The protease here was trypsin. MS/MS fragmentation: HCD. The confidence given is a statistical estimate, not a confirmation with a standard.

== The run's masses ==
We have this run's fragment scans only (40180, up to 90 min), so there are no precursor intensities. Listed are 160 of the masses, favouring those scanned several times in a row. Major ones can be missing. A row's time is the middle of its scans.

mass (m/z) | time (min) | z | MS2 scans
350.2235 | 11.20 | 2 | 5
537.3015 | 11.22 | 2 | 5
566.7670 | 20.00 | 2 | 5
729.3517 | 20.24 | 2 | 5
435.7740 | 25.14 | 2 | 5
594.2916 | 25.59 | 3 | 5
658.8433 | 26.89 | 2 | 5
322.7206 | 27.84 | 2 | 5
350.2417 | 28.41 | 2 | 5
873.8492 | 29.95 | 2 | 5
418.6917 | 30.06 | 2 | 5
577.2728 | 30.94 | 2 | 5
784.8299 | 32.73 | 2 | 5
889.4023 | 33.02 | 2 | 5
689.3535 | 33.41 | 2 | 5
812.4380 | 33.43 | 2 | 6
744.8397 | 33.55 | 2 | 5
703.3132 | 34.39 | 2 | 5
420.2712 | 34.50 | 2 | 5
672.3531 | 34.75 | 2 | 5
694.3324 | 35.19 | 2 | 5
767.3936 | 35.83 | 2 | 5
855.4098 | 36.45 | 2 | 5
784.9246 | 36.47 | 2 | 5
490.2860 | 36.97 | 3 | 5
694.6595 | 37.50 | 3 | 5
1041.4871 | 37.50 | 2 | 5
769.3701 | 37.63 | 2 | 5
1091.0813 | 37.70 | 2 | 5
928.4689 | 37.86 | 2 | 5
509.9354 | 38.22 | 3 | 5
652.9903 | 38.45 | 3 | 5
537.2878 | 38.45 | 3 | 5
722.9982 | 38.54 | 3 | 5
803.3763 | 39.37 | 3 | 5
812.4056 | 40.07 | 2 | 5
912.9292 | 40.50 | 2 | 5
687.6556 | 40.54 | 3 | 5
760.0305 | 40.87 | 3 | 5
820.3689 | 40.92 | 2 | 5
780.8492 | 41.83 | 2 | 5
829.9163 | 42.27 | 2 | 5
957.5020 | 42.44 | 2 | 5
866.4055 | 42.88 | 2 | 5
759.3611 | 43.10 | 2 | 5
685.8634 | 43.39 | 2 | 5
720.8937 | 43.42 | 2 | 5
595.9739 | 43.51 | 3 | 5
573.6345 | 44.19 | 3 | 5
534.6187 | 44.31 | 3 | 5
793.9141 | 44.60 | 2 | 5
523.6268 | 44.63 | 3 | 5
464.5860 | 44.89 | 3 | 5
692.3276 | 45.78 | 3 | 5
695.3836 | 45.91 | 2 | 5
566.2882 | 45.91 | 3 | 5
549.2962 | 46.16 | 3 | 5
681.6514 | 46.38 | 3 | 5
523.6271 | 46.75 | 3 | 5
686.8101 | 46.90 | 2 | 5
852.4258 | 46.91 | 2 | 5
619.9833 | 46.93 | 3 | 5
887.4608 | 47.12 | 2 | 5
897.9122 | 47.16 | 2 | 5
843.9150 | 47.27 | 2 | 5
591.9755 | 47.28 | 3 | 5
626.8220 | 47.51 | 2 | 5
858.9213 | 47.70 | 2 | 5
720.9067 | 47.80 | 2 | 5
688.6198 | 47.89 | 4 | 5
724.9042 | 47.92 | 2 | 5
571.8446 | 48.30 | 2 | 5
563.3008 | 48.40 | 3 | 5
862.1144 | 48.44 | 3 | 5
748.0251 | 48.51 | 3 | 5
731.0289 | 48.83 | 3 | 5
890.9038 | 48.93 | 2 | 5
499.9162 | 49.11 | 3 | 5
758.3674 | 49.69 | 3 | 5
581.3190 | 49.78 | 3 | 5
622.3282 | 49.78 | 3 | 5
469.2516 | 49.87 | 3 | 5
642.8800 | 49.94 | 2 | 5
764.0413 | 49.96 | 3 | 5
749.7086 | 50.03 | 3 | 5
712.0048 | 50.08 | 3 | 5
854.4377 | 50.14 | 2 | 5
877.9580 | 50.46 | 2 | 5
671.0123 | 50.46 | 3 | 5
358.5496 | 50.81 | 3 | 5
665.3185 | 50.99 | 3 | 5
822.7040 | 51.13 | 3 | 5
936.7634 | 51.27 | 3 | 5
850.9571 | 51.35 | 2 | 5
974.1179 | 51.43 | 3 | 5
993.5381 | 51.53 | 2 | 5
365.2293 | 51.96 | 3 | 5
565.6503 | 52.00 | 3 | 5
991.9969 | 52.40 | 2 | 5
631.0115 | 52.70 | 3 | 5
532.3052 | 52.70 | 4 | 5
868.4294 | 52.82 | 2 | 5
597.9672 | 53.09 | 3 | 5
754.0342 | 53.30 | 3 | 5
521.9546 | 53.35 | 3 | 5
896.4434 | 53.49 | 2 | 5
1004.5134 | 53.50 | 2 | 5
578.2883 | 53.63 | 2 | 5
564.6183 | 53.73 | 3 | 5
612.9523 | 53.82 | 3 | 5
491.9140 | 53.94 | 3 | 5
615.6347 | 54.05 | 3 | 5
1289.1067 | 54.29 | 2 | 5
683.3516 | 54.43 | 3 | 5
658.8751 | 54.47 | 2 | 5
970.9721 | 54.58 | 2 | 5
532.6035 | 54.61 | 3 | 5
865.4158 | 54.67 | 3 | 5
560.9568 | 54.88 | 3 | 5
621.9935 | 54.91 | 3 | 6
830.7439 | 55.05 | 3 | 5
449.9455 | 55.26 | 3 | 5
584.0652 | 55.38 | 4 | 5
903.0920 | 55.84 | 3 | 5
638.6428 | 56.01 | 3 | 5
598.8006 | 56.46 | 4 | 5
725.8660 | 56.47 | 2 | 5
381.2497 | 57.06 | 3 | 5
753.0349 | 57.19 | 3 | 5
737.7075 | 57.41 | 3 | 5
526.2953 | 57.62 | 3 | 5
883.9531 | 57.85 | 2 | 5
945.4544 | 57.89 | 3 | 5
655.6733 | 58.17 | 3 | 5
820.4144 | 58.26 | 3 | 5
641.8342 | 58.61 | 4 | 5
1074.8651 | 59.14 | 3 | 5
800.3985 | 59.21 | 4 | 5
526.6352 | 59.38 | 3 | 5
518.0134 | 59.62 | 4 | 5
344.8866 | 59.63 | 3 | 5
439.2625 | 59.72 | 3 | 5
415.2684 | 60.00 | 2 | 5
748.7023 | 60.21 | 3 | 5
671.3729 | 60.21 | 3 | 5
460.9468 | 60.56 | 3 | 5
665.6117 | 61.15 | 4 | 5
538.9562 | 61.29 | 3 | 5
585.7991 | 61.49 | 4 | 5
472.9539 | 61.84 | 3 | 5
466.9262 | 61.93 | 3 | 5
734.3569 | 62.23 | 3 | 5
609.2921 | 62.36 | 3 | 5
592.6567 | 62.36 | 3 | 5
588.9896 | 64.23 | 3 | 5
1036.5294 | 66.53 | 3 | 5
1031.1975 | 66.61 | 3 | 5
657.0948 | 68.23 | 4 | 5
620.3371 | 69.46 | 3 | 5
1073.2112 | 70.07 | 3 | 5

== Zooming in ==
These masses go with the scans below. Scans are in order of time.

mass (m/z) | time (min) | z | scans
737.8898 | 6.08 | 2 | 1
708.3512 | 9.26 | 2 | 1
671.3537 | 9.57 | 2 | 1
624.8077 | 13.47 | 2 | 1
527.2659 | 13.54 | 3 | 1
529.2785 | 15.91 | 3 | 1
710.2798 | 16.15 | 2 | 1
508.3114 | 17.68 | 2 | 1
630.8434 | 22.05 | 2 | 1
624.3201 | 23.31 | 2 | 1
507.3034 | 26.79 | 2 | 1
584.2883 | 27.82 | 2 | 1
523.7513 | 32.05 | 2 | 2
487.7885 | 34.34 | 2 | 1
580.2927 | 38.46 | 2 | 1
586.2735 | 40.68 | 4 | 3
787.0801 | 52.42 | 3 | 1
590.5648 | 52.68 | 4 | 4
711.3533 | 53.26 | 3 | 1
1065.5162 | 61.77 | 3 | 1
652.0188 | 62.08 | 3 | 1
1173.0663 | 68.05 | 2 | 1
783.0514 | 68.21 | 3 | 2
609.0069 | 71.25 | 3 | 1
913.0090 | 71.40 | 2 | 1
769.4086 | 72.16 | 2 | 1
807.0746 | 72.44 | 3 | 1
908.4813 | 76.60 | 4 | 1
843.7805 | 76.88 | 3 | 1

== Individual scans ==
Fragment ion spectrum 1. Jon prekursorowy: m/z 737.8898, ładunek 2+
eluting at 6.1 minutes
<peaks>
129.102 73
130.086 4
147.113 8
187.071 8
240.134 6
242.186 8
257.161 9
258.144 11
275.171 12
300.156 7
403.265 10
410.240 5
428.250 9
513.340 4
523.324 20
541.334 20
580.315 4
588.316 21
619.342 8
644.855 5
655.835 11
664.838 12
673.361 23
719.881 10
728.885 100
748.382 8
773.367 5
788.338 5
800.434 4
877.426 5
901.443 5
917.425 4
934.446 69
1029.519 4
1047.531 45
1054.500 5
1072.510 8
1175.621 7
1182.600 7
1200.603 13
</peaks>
What each peak is: 129.102 [y1-H2O]; 130.086 [y1-NH3]; 147.113 [y1]; 187.071 [b2]; 242.186 [int LK]; 257.161 [y2-H2O]; 258.144 [y2-NH3]; 275.171 [y2]; 300.156 [b3]; 403.265 [y3]; 410.240 [b4-H2O]; 428.250 [b4]; 513.340 [a5]; 523.324 [b5-H2O]; 541.334 [b5]; 588.316 [y10++]; 619.342 [y5]; 644.855 [y11++]; 655.835 [b12-H2O++]; 664.838 [b12++]; 728.885 [prec-H2O++]; 748.382 [y6]; 877.426 [y7]; 917.425 [y8-NH3]; 934.446 [y8]; 1029.519 [y9-H2O]; 1047.531 [y9]; 1054.500 [b10-H2O]; 1072.510 [b10]; 1175.621 [y10]; 1182.600 [b11-H2O]; 1200.603 [b11]
Matches:
  EGLKIGEESEKQK, probability 99%

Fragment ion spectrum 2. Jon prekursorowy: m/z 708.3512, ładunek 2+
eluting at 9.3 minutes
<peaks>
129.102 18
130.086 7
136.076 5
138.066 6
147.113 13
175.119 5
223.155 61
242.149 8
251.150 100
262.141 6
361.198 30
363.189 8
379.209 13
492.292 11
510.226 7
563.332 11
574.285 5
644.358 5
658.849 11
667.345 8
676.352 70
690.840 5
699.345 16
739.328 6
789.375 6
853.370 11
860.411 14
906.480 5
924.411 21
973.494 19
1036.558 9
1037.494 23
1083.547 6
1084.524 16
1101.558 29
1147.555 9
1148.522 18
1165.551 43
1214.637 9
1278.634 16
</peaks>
What each peak is: 129.102 [y1-H2O]; 130.086 [y1-NH3]; 147.113 [y1]; 223.155 [a2]; 242.149 [int LQ]; 251.150 [b2]; 262.141 [y2]; 361.198 [b3-H2O]; 363.189 [y3]; 379.209 [b3]; 492.292 [b4]; 510.226 [y4]; 563.332 [b5]; 574.285 [y5-CH4SO]; 676.352 [prec-CH4SO++]; 699.345 [prec-H2O++]; 739.328 [y6]; 789.375 [y7-CH4SO]; 853.370 [y7]; 860.411 [y8-CH4SO]; 906.480 [b8]; 924.411 [y8]; 973.494 [y9-CH4SO]; 1037.494 [y9]; 1101.558 [y10-CH4SO]; 1147.555 [y10-H2O]; 1148.522 [y10-NH3]; 1165.551 [y10]; 1214.637 [y11-CH4SO]; 1278.634 [y11]
Matches:
  HLQLANTQM(ox)TDK, probability 99%

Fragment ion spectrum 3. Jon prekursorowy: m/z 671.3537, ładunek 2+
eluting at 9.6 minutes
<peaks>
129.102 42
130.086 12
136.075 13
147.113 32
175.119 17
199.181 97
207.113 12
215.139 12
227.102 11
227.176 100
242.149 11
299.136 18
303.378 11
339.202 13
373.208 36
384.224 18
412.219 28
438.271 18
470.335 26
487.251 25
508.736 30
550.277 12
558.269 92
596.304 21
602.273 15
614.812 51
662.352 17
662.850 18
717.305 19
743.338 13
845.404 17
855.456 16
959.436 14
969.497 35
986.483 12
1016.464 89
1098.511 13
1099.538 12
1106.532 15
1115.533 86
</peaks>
What each peak is: 129.102 [y1-H2O]; 130.086 [y1-NH3]; 147.113 [y1]; 199.181 [a2]; 227.102 [int PE]; 227.176 [b2]; 373.208 [y3]; 384.224 [int LVGN]; 487.251 [y4]; 508.736 [y9++]; 558.269 [y10++]; 602.273 [y5]; 614.812 [y11++]; 662.352 [prec-H2O++]; 662.850 [prec-H2O++ 13C]; 717.305 [y6]; 845.404 [y7]; 855.456 [b8]; 959.436 [y8]; 969.497 [b9]; 1016.464 [y9]; 1098.511 [y10-NH3]; 1115.533 [y10]
Matches:
  ILVGNKDDNPEK, probability 99%

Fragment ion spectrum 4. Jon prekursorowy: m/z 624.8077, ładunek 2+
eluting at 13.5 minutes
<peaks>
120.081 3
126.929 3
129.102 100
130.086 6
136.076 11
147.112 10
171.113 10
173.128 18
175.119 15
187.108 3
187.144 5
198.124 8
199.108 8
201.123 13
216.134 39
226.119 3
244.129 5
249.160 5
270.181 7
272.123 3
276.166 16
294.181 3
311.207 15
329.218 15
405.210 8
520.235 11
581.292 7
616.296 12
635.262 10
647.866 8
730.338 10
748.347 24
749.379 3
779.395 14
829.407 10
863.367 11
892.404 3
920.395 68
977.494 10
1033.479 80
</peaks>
What each peak is: 171.113 [int LG]; 175.119 [y1]; 198.124 [b2-H2O]; 199.108 [b2-NH3]; 216.134 [b2]; 276.166 [y2]; 311.207 [b3-H2O]; 329.218 [b3]; 405.210 [y3]; 520.235 [y4]; 581.292 [y10++]; 616.296 [prec-NH3++]; 635.262 [y5]; 730.338 [y6-H2O]; 748.347 [y6]; 863.367 [y7]; 920.395 [y8]; 1033.479 [y9]
Matches:
  SKLGDLDDETR, probability 99%

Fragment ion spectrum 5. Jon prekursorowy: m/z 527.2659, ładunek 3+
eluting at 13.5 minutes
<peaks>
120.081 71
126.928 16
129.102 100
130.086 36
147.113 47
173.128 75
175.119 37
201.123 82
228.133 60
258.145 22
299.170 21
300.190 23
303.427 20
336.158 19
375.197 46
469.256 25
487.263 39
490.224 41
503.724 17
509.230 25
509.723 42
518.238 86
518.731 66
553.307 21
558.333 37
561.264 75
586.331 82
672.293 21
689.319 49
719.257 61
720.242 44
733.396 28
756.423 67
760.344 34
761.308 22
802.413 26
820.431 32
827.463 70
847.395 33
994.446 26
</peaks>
What each peak is: 120.081 [imm. F]; 175.119 [y1]; 336.158 [y6-H2O++]; 375.197 [y3]; 469.256 [b4-H2O]; 487.263 [b4]; 490.224 [y4]; 558.333 [a5]; 561.264 [y5]; 586.331 [b5]; 672.293 [y6-NH3]; 689.319 [y6]; 733.396 [b6]; 760.344 [y7]; 802.413 [b7-H2O]; 820.431 [b7]; 847.395 [y8]; 994.446 [y9]
Matches:
  RTQTVFSAQADAER, probability 99%

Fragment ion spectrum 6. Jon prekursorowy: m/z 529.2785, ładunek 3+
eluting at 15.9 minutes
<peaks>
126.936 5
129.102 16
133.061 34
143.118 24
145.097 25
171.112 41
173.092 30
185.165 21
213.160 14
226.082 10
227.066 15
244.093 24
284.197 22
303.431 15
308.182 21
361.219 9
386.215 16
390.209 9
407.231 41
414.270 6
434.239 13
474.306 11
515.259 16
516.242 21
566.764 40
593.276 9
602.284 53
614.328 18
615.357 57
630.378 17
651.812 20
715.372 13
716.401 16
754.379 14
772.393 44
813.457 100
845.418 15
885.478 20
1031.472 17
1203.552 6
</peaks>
What each peak is: 143.118 [a2]; 171.112 [b2]; 284.197 [b3]; 308.182 [y6++]; 390.209 [y4]; 516.242 [y10++]; 566.764 [y11++]; 593.276 [y12-H2O++]; 602.284 [y12++]; 615.357 [y6]; 651.812 [y13++]; 845.418 [y8]; 1031.472 [y10]; 1203.552 [y12]
Matches:
  VAIVATGEDDPKGTGR, probability 99%

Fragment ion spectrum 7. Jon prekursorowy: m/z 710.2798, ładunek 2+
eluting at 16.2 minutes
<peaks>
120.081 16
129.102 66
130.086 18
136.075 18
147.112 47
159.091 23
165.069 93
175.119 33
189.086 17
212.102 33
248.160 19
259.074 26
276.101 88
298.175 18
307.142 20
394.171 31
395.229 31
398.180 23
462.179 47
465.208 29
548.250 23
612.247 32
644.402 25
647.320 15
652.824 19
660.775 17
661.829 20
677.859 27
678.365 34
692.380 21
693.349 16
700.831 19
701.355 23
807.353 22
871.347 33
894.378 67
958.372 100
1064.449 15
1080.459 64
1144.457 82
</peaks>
What each peak is: 129.102 [y1-H2O]; 130.086 [y1-NH3]; 147.112 [y1]; 159.091 [imm. W]; 212.102 [b2-CH4SO]; 259.074 [b2-NH3]; 276.101 [b2]; 307.142 [y2]; 394.171 [y3]; 398.180 [b3-CH4SO]; 462.179 [b3]; 465.208 [y4]; 548.250 [y5-CH4SO]; 612.247 [y5]; 647.320 [y6-CH4SO]; 871.347 [y7]; 894.378 [y8-CH4SO]; 958.372 [y8]; 1080.459 [y9-CH4SO]; 1144.457 [y9]
Matches:
  M(ox)QWSC(cam)VM(ox)ASC(cam)K, probability 99%

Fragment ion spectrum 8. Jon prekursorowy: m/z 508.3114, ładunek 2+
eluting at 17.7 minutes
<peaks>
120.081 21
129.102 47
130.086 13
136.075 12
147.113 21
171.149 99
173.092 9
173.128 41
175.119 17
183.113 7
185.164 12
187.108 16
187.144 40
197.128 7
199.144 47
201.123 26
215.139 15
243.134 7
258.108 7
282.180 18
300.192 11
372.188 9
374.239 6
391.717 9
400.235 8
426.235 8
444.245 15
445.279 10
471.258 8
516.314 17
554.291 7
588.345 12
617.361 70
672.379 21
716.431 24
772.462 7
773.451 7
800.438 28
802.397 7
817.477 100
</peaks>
What each peak is: 129.102 [y1-H2O]; 130.086 [y1-NH3]; 147.113 [y1]; 171.149 [a2]; 173.092 [int TA]; 173.128 [int VT-CO]; 183.113 [int VT-H2O]; 199.144 [b2]; 201.123 [int VT]; 282.180 [b3-H2O]; 300.192 [b3]; 372.188 [int TAAQ]; 374.239 [y3]; 400.235 [y8-H2O++]; 445.279 [y4]; 516.314 [y5]; 617.361 [y6]; 716.431 [y7]; 817.477 [y8]
Matches:
  VVTVTAAQVK, probability 99%

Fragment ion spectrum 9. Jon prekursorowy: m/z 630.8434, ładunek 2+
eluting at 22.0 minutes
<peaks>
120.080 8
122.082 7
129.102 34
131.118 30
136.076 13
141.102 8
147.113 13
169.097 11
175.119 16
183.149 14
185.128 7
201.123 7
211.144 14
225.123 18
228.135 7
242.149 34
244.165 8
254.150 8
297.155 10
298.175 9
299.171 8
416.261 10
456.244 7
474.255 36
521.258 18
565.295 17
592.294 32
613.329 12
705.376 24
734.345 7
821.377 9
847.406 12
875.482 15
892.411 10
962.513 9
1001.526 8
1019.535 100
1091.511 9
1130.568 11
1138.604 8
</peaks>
What each peak is: 129.102 [y1-H2O]; 147.113 [y1]; 185.128 [int IA]; 225.123 [b2-NH3]; 242.149 [b2]; 299.171 [b3]; 521.258 [y5]; 565.295 [y12-H2O++]; 592.294 [y6]; 705.376 [y7]; 875.482 [y9]; 962.513 [y10]; 1001.526 [y11-H2O]; 1019.535 [y11]; 1130.568 [y12-NH3]
Matches:
  LQGSGLIAGETSK, probability 99%

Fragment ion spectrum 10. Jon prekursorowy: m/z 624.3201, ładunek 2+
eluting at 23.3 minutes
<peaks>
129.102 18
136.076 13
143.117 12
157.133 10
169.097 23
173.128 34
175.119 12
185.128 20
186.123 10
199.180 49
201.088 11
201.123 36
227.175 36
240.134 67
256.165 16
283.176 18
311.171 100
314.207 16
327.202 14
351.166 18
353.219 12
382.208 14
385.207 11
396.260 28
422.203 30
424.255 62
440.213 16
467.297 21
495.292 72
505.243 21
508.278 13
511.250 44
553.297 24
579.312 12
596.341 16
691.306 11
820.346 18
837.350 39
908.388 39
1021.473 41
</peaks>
What each peak is: 175.119 [y1]; 199.180 [a2]; 227.175 [b2]; 837.350 [y8]; 908.388 [y9]; 1021.473 [y10]
Matches:
  LILAGSGC(cam)EATR, probability 90%

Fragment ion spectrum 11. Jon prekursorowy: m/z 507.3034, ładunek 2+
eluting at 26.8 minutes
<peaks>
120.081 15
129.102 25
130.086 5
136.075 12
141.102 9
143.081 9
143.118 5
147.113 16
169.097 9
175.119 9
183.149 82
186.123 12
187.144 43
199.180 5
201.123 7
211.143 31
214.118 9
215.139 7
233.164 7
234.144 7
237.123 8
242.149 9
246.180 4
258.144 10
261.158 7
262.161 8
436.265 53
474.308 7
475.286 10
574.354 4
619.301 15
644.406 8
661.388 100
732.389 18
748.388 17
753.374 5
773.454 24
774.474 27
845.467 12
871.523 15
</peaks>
What each peak is: 129.102 [y1-H2O]; 130.086 [y1-NH3]; 143.081 [b2]; 147.113 [y1]; 234.144 [y2]; 436.265 [y8++]; 475.286 [y4]; 574.354 [y5]; 661.388 [y6]; 774.474 [y7]; 871.523 [y8]
Matches:
  AAPISVLQSK, probability 99%

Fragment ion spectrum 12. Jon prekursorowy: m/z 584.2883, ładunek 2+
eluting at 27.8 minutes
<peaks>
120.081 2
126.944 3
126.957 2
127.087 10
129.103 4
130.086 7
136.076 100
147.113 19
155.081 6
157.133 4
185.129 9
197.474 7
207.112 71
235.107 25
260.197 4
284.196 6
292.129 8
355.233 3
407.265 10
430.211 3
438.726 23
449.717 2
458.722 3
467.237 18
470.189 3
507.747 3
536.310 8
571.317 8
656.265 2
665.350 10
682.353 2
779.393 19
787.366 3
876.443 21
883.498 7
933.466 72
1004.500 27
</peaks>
What each peak is: 120.081 [imm. F]; 127.087 [int GP-CO]; 129.103 [y1-H2O]; 130.086 [y1-NH3]; 136.076 [imm. Y]; 147.113 [y1]; 155.081 [int GP]; 207.112 [a2]; 235.107 [b2]; 260.197 [y2]; 292.129 [b3]; 407.265 [y3]; 430.211 [y7-NH3++]; 438.726 [y7++]; 458.722 [y8-NH3++]; 467.237 [y8++]; 470.189 [int PNEE]; 536.310 [y4]; 665.350 [y5]; 779.393 [y6]; 876.443 [y7]; 933.466 [y8]; 1004.500 [y9]
Matches:
  YAGPNEEFLK, probability 99%

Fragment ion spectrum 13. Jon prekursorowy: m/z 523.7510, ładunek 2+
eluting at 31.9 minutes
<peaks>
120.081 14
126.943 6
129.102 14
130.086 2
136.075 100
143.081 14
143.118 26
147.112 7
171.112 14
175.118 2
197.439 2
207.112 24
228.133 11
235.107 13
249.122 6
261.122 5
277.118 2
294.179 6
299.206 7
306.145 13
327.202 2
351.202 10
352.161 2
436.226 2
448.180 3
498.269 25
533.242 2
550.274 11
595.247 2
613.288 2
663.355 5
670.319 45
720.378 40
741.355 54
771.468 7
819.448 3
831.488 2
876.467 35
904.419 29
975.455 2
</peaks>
What each peak is: 120.081 [imm. F]; 129.102 [y1-H2O]; 130.086 [y1-NH3]; 136.075 [imm. Y]; 143.081 [b2]; 147.112 [y1]; 207.112 [int AY-CO]; 235.107 [int AY]; 294.179 [y2]; 306.145 [b3]; 351.202 [y3]; 498.269 [y4]; 670.319 [y6]; 741.355 [y7]; 904.419 [y8]; 975.455 [y9]
Matches:
  AAYAGDFGFK, probability 99%

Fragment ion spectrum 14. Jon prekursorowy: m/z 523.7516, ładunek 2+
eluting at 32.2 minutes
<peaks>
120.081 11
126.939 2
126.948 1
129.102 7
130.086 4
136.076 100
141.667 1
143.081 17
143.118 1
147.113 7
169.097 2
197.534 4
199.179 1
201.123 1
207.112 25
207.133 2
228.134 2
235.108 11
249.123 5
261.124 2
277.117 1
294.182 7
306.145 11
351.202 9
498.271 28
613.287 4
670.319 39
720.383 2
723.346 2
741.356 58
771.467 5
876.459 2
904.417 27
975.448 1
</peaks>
The same precursor as scan 13 and at about the same time. Recurring here: scan 13's y1, y2, y3, y4, y6, y7, y8 and y9.
What each peak is: 120.081 [imm. F]; 129.102 [y1-H2O]; 130.086 [y1-NH3]; 136.076 [imm. Y]; 143.081 [b2]; 147.113 [y1]; 207.112 [int AY-CO]; 235.108 [int AY]; 294.182 [y2]; 306.145 [b3]; 351.202 [y3]; 498.271 [y4]; 670.319 [y6]; 723.346 [y7-H2O]; 741.356 [y7]; 904.417 [y8]; 975.448 [y9]
Matches:
  AAYAGDFGFK, probability 99%

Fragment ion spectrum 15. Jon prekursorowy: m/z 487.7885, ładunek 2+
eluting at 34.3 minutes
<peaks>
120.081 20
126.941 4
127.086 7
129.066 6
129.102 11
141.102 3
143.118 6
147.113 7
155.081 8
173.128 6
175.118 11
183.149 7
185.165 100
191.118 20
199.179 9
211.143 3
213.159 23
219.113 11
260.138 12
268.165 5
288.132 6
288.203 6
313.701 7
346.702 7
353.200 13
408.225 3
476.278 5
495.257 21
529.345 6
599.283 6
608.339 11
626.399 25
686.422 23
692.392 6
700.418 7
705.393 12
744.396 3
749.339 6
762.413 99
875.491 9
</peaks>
What each peak is: 120.081 [imm. F]; 127.086 [int GP-CO]; 129.102 [y1-H2O]; 147.113 [y1]; 155.081 [int GP]; 183.149 [int PL-CO]; 185.165 [a2]; 211.143 [int PL]; 213.159 [b2]; 268.165 [int IGP]; 353.200 [y6++]; 408.225 [y3]; 495.257 [y4]; 608.339 [y5]; 705.393 [y6]; 744.396 [y7-H2O]; 762.413 [y7]; 875.491 [y8]
Matches:
  VIGPLSNFK, probability 99%

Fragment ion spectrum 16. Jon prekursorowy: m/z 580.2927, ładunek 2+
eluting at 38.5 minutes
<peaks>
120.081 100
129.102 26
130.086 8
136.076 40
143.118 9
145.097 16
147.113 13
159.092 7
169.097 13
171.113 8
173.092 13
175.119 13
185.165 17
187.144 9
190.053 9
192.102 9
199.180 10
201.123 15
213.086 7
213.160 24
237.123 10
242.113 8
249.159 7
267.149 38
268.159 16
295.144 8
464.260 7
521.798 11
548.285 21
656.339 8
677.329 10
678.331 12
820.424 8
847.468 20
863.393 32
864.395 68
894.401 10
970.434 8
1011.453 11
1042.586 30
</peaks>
What each peak is: 120.081 [imm. F]; 129.102 [y1-H2O]; 130.086 [y1-NH3]; 136.076 [imm. Y]; 143.118 [a2]; 147.113 [y1]; 171.113 [b2]; 201.123 [y2-NH3]; 656.339 [y5]
Matches:
  VADFAFQYAK, probability 90%

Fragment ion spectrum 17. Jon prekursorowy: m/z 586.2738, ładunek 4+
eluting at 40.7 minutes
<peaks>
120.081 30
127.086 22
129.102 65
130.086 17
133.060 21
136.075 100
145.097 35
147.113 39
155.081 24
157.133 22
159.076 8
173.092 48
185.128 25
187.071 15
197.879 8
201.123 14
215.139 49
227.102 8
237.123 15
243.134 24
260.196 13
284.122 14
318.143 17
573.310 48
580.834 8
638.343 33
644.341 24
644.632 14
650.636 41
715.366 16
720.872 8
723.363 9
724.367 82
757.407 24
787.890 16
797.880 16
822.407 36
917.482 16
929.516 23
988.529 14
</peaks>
What each peak is: 129.102 [y1-H2O]; 130.086 [y1-NH3]; 136.075 [imm. Y]; 145.097 [a2]; 147.113 [y1]; 155.081 [b2-H2O]; 159.076 [int DA-CO]; 173.092 [b2]; 187.071 [int DA]; 227.102 [int PE]; 260.196 [y2]; 284.122 [int GPE]; 318.143 [b3-H2O]; 580.834 [y10++]; 638.343 [y11++]; 650.636 [y17+++]; 715.366 [y13-H2O++]; 724.367 [y13++]; 797.880 [y14++]
Matches:
  ATYGPEEM(ox)GDDADEESKKLLK, probability 90%

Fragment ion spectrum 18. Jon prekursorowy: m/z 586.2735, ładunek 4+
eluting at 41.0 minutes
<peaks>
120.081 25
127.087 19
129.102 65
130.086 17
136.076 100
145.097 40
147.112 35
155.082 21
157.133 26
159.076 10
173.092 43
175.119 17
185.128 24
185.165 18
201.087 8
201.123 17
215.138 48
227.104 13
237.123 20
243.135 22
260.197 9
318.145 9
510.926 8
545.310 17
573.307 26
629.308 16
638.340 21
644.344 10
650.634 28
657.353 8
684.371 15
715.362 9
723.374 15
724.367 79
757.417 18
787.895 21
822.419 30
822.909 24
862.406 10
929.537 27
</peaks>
Same precursor as scan 17 and at about the same time. Recurring here: scan 17's b2, y1, y2, y11++, y13++ and y17+++.
What each peak is: 129.102 [y1-H2O]; 130.086 [y1-NH3]; 136.076 [imm. Y]; 145.097 [a2]; 147.112 [y1]; 155.082 [b2-H2O]; 173.092 [b2]; 227.104 [int PE]; 260.197 [y2]; 318.145 [b3-H2O]; 545.310 [y9++]; 638.340 [y11++]; 650.634 [y17+++]; 715.362 [y13-H2O++]; 724.367 [y13++]; 862.406 [y15++]
Matches:
  ATYGPEEM(ox)GDDADEESKKLLK, probability 90%

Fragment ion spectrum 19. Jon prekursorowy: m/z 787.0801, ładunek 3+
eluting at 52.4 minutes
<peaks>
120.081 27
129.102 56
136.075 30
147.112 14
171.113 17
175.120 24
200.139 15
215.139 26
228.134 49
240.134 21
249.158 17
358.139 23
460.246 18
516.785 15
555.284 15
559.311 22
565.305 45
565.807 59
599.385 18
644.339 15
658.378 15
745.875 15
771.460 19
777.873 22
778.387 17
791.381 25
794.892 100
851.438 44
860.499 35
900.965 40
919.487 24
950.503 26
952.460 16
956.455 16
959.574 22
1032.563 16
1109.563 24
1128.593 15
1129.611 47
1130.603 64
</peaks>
What each peak is: 171.113 [int IG]; 175.120 [y1]; 215.139 [int TI]; 460.246 [b4]; 516.785 [y9++]; 559.311 [b5]; 565.305 [y10-H2O++]; 565.807 [y10-H2O++ 13C]; 644.339 [y6-H2O]; 658.378 [b6]; 771.460 [b7]; 791.381 [y7]; 794.892 [y14++]; 851.438 [y15++]; 900.965 [y16++]; 919.487 [y8]; 950.503 [y17++]; 1032.563 [y9]; 1129.611 [y20++]
Matches:
  TTEKVVLPTQDDIKEETIGSR, probability 90%

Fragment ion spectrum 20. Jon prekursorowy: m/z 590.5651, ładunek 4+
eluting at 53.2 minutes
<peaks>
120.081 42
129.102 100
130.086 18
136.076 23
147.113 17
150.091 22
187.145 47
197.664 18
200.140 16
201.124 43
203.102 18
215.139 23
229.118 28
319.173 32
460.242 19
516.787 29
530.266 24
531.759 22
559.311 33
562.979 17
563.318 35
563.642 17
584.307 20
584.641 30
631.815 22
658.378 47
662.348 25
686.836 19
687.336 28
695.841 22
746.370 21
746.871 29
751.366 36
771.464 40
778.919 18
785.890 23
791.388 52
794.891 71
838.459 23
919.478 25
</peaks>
The same neutral mass as scan 19, at another charge. Recurring here: that scan's b4, b5, b6, b7, y7, y8, y9++ and y14++.
What each peak is: 187.145 [int TI-CO]; 201.124 [int DI-CO]; 203.102 [b2]; 215.139 [int TI]; 229.118 [int DI]; 319.173 [y3]; 460.242 [b4]; 516.787 [y9++]; 530.266 [y14+++]; 559.311 [b5]; 631.815 [y11++]; 658.378 [b6]; 662.348 [y6]; 686.836 [y12-H2O++]; 687.336 [y12-NH3++]; 695.841 [y12++]; 746.370 [y13++]; 746.871 [y13++ 13C]; 771.464 [b7]; 785.890 [y14-H2O++]; 791.388 [y7]; 794.891 [y14++]; 919.478 [y8]
Matches:
  TTEKVVLPTQDDIKEETIGSR, probability 99%

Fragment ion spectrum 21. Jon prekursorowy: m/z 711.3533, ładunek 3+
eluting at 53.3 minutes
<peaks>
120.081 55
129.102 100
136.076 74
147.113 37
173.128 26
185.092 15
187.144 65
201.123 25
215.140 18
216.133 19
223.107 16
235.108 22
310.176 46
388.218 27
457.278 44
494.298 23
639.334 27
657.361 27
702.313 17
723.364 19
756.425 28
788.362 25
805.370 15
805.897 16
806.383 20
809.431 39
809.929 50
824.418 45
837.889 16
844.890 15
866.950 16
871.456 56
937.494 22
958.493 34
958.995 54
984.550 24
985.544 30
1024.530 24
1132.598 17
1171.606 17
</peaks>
What each peak is: no assignments
Matches: no confident match

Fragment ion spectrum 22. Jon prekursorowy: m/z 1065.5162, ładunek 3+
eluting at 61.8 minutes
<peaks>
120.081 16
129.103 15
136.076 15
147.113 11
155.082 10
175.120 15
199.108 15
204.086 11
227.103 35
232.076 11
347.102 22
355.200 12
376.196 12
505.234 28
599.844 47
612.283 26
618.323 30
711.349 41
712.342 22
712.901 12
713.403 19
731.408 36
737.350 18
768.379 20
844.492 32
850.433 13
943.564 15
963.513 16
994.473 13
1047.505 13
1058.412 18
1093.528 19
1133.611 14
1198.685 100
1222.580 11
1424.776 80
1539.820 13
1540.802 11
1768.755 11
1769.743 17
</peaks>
What each peak is: no assignments
Matches: no peptide assigned

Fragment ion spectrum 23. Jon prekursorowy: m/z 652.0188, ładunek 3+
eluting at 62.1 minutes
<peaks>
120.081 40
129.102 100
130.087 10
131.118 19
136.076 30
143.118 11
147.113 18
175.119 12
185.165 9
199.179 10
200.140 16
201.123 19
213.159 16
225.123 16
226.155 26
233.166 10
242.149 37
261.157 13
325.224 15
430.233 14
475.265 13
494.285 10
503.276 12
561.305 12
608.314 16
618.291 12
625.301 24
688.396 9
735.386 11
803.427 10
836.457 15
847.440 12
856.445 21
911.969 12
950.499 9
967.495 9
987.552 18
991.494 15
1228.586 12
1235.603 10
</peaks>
What each peak is: 120.081 [imm. F]; 129.102 [y1-H2O]; 130.087 [y1-NH3]; 136.076 [imm. Y]; 147.113 [y1]; 225.123 [b2-NH3]; 242.149 [b2]; 261.157 [y2]; 503.276 [y4]; 688.396 [y6]; 735.386 [y12++]; 803.427 [y7]; 847.440 [y14-H2O++]; 856.445 [y14++]; 911.969 [y15-NH3++]; 950.499 [y8]; 1228.586 [y10]
Matches:
  IQELLKDYFDGKELNK selected as M+1, probability 90%

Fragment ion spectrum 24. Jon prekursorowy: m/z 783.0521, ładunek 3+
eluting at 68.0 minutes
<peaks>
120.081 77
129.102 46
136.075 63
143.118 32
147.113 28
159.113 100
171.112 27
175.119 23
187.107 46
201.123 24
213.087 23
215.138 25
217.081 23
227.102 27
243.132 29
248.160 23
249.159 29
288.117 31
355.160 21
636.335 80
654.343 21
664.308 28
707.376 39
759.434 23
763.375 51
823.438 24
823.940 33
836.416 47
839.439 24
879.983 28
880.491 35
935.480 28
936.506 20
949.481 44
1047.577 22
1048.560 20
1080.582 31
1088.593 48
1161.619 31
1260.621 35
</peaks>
What each peak is: 120.081 [imm. F]; 129.102 [y1-H2O]; 136.075 [imm. Y]; 143.118 [a2]; 147.113 [y1]; 171.112 [b2]; 248.160 [y2]; 355.160 [int EAPG]; 636.335 [y6]; 707.376 [y7]; 763.375 [y21+++]; 836.416 [y8]; 935.480 [y9]
Matches:
  GITDLDFYIGDEAVEAPGYATK selected as M+2, probability 90%

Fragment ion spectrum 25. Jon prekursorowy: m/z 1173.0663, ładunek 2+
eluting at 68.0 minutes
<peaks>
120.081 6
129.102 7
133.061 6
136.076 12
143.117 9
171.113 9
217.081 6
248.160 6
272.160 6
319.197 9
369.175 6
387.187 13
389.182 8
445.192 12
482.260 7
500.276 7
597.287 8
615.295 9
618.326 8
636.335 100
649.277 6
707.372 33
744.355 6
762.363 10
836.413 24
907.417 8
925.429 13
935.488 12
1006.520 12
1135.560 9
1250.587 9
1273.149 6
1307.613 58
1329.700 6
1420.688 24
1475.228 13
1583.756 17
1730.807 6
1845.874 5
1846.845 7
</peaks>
What each peak is: 120.081 [imm. F]; 129.102 [y1-H2O]; 136.076 [imm. Y]; 143.117 [a2]; 171.113 [b2]; 217.081 [int TD]; 248.160 [y2]; 272.160 [b3]; 319.197 [y3]; 369.175 [b4-H2O]; 387.187 [b4]; 389.182 [int APGY]; 445.192 [int TDLD]; 482.260 [y4]; 500.276 [b5]; 597.287 [b6-H2O]; 615.295 [b6]; 618.326 [y6-H2O]; 636.335 [y6]; 707.372 [y7]; 744.355 [b7-H2O]; 762.363 [b7]; 836.413 [y8]; 907.417 [b8-H2O]; 925.429 [b8]; 935.488 [y9]; 1006.520 [y10]; 1135.560 [y11]; 1250.587 [y12]; 1307.613 [y13]; 1420.688 [y14]; 1583.756 [y15]
Matches:
  GITDLDFYIGDEAVEAPGYATK, probability 99%

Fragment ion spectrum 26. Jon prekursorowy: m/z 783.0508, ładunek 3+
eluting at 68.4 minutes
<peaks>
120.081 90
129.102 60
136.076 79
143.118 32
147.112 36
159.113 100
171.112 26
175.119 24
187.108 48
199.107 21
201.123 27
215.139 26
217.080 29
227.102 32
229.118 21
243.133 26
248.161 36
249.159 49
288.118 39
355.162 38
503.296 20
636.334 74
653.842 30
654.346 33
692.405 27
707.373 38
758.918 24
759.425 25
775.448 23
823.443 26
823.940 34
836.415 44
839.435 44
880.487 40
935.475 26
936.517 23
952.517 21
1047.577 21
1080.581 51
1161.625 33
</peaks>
What each peak is: 120.081 [imm. F]; 129.102 [y1-H2O]; 136.076 [imm. Y]; 143.118 [a2]; 147.112 [y1]; 171.112 [b2]; 248.161 [y2]; 355.162 [int EAPG]; 636.334 [y6]; 707.373 [y7]; 836.415 [y8]; 935.475 [y9]
Matches:
  GITDLDFYIGDEAVEAPGYATK selected as M+2, probability 90%

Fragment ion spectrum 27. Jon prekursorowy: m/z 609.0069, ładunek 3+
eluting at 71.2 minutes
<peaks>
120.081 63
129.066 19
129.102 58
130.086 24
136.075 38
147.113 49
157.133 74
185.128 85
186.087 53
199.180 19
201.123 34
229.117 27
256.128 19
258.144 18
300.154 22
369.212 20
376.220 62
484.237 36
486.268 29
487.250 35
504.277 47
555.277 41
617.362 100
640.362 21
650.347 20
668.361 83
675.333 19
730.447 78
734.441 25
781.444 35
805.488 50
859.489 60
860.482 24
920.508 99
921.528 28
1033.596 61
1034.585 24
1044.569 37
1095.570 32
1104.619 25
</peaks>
What each peak is: 129.102 [y1-H2O]; 130.086 [y1-NH3]; 147.113 [y1]; 157.133 [int AL-CO]; 185.128 [int AL]; 186.087 [int GQ]; 201.123 [int LD-CO]; 229.117 [int LD]; 256.128 [b3]; 258.144 [y2-NH3]; 300.154 [int ALD]; 369.212 [int PSAL]; 376.220 [y3]; 484.237 [int PSALD]; 486.268 [y4-H2O]; 487.250 [y4-NH3]; 504.277 [y4]; 555.277 [b6]; 617.362 [y5]; 640.362 [a7]; 650.347 [b7-H2O]; 668.361 [b7]; 730.447 [y6]; 781.444 [b8]; 859.489 [y7]; 1044.569 [y9]; 1095.570 [b11]
Matches:
  APSALDLLGQELLQTQK, probability 99%

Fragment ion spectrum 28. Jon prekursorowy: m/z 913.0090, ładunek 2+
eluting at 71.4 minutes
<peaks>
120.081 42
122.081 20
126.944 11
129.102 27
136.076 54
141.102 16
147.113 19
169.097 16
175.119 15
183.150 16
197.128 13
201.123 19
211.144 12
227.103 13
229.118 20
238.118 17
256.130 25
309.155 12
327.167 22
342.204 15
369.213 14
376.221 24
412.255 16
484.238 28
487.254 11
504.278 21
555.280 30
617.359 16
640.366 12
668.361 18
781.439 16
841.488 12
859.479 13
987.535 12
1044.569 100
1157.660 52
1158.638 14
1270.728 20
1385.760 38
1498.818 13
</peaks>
Same neutral mass as scan 27, in a different charge state and at about the same time. Recurring here: that scan's b7, b8, y1, y3, y4, y5, y7 and y9.
What each peak is: 129.102 [y1-H2O]; 141.102 [a2]; 147.113 [y1]; 169.097 [b2]; 201.123 [int LD-CO]; 229.118 [int LD]; 238.118 [b3-H2O]; 256.130 [b3]; 309.155 [b4-H2O]; 327.167 [b4]; 342.204 [int LDL]; 369.213 [int PSAL]; 376.221 [y3]; 412.255 [int LLGQ]; 484.238 [int PSALD]; 487.254 [y4-NH3]; 504.278 [y4]; 555.280 [b6]; 617.359 [y5]; 640.366 [a7]; 668.361 [b7]; 781.439 [b8]; 841.488 [y7-H2O]; 859.479 [y7]; 987.535 [y8]; 1044.569 [y9]; 1157.660 [y10]; 1270.728 [y11]; 1385.760 [y12]; 1498.818 [y13]
Matches:
  APSALDLLGQELLQTQK, probability 99%

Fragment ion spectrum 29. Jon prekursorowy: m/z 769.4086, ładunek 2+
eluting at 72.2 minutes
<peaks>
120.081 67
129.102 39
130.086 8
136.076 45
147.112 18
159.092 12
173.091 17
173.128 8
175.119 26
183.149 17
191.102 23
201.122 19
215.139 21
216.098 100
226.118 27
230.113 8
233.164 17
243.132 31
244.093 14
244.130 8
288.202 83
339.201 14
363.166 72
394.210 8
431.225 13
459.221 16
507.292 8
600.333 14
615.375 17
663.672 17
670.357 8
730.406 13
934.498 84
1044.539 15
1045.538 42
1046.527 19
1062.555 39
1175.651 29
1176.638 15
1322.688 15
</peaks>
What each peak is: 120.081 [imm. F]; 175.119 [y1]; 216.098 [b2]; 288.202 [y2]; 363.166 [b3]; 459.221 [b4-NH3]; 615.375 [y5]; 730.406 [y6]; 934.498 [y8]; 1044.539 [y9-H2O]; 1045.538 [y9-NH3]; 1062.555 [y9]; 1175.651 [y10]; 1322.688 [y11]
Matches:
  TNFLQGFDVIDLR, probability 90%

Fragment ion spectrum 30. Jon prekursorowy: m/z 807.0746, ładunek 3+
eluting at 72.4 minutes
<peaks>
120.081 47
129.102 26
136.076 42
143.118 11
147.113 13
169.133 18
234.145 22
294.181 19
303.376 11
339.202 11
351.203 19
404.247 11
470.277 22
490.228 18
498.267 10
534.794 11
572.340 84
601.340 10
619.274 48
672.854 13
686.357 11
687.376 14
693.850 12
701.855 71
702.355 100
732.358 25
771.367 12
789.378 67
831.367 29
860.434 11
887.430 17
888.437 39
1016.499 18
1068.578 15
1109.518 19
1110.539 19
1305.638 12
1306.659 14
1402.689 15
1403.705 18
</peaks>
What each peak is: no assignments
Matches: no confident match

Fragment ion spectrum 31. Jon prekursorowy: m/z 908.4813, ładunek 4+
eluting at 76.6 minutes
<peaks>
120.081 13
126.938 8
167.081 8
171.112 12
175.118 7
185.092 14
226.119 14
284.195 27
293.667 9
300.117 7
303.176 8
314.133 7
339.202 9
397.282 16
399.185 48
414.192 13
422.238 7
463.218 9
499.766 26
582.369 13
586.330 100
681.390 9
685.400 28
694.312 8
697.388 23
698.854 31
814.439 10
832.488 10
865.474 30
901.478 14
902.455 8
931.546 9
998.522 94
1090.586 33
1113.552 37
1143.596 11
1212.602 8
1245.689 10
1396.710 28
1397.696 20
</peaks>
What each peak is: no assignments
Matches: unassigned

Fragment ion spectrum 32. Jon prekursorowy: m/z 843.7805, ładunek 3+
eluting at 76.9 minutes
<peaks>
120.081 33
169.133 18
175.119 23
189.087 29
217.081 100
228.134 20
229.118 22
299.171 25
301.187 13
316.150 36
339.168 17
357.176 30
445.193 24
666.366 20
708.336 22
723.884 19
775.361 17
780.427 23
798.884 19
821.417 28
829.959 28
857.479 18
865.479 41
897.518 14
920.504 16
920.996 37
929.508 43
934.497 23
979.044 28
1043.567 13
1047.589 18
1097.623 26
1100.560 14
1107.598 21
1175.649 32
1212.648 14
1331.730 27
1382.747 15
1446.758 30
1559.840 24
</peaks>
What each peak is: 175.119 [y1]; 189.087 [a2]; 217.081 [b2]; 228.134 [int QV]; 229.118 [int EV]; 299.171 [int VQA]; 316.150 [b3]; 339.168 [int VEQ-H2O]; 357.176 [int VEQ]; 445.193 [b4]; 666.366 [y11++]; 708.336 [y5]; 723.884 [y12++]; 780.427 [y13++]; 821.417 [y6]; 829.959 [y14++]; 865.479 [y15++]; 920.504 [y16-H2O++]; 920.996 [y16-NH3++]; 929.508 [y16++]; 934.497 [y7]; 979.044 [y17++]; 1047.589 [y8]; 1107.598 [y19++]; 1175.649 [y9]; 1212.648 [y21-H2O++]; 1331.730 [y11]; 1446.758 [y12]; 1559.840 [y13]
Matches:
  SEVEQVQAVIDGVQLLIEM(ox)EKR, probability 99%

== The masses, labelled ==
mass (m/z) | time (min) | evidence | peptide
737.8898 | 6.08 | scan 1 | EGLKIGEESEKQK
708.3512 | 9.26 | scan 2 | HLQLANTQM(ox)TDK
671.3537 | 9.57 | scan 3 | ILVGNKDDNPEK
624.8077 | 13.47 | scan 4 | SKLGDLDDETR
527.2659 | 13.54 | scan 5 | RTQTVFSAQADAER
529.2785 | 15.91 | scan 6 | VAIVATGEDDPKGTGR
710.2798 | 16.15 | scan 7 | M(ox)QWSC(cam)VM(ox)ASC(cam)K
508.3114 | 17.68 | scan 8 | VVTVTAAQVK
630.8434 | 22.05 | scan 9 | LQGSGLIAGETSK
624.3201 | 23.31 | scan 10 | LILAGSGC(cam)EATR
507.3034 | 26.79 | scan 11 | AAPISVLQSK
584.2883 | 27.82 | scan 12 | YAGPNEEFLK
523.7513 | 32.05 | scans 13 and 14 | AAYAGDFGFK
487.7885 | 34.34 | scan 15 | VIGPLSNFK
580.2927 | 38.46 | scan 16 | VADFAFQYAK
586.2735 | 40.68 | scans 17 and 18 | ATYGPEEM(ox)GDDADEESKKLLK
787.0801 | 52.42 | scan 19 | TTEKVVLPTQDDIKEETIGSR
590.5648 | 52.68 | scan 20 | TTEKVVLPTQDDIKEETIGSR
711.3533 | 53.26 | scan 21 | unknown
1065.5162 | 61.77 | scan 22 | unknown
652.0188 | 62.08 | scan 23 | IQELLKDYFDGKELNK selected as M+1
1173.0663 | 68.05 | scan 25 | GITDLDFYIGDEAVEAPGYATK
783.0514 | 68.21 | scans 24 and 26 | GITDLDFYIGDEAVEAPGYATK selected as M+2
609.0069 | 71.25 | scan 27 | APSALDLLGQELLQTQK
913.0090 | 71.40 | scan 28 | APSALDLLGQELLQTQK
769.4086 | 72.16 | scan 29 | TNFLQGFDVIDLR
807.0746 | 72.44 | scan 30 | unknown
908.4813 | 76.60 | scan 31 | unknown
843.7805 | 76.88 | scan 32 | SEVEQVQAVIDGVQLLIEM(ox)EKR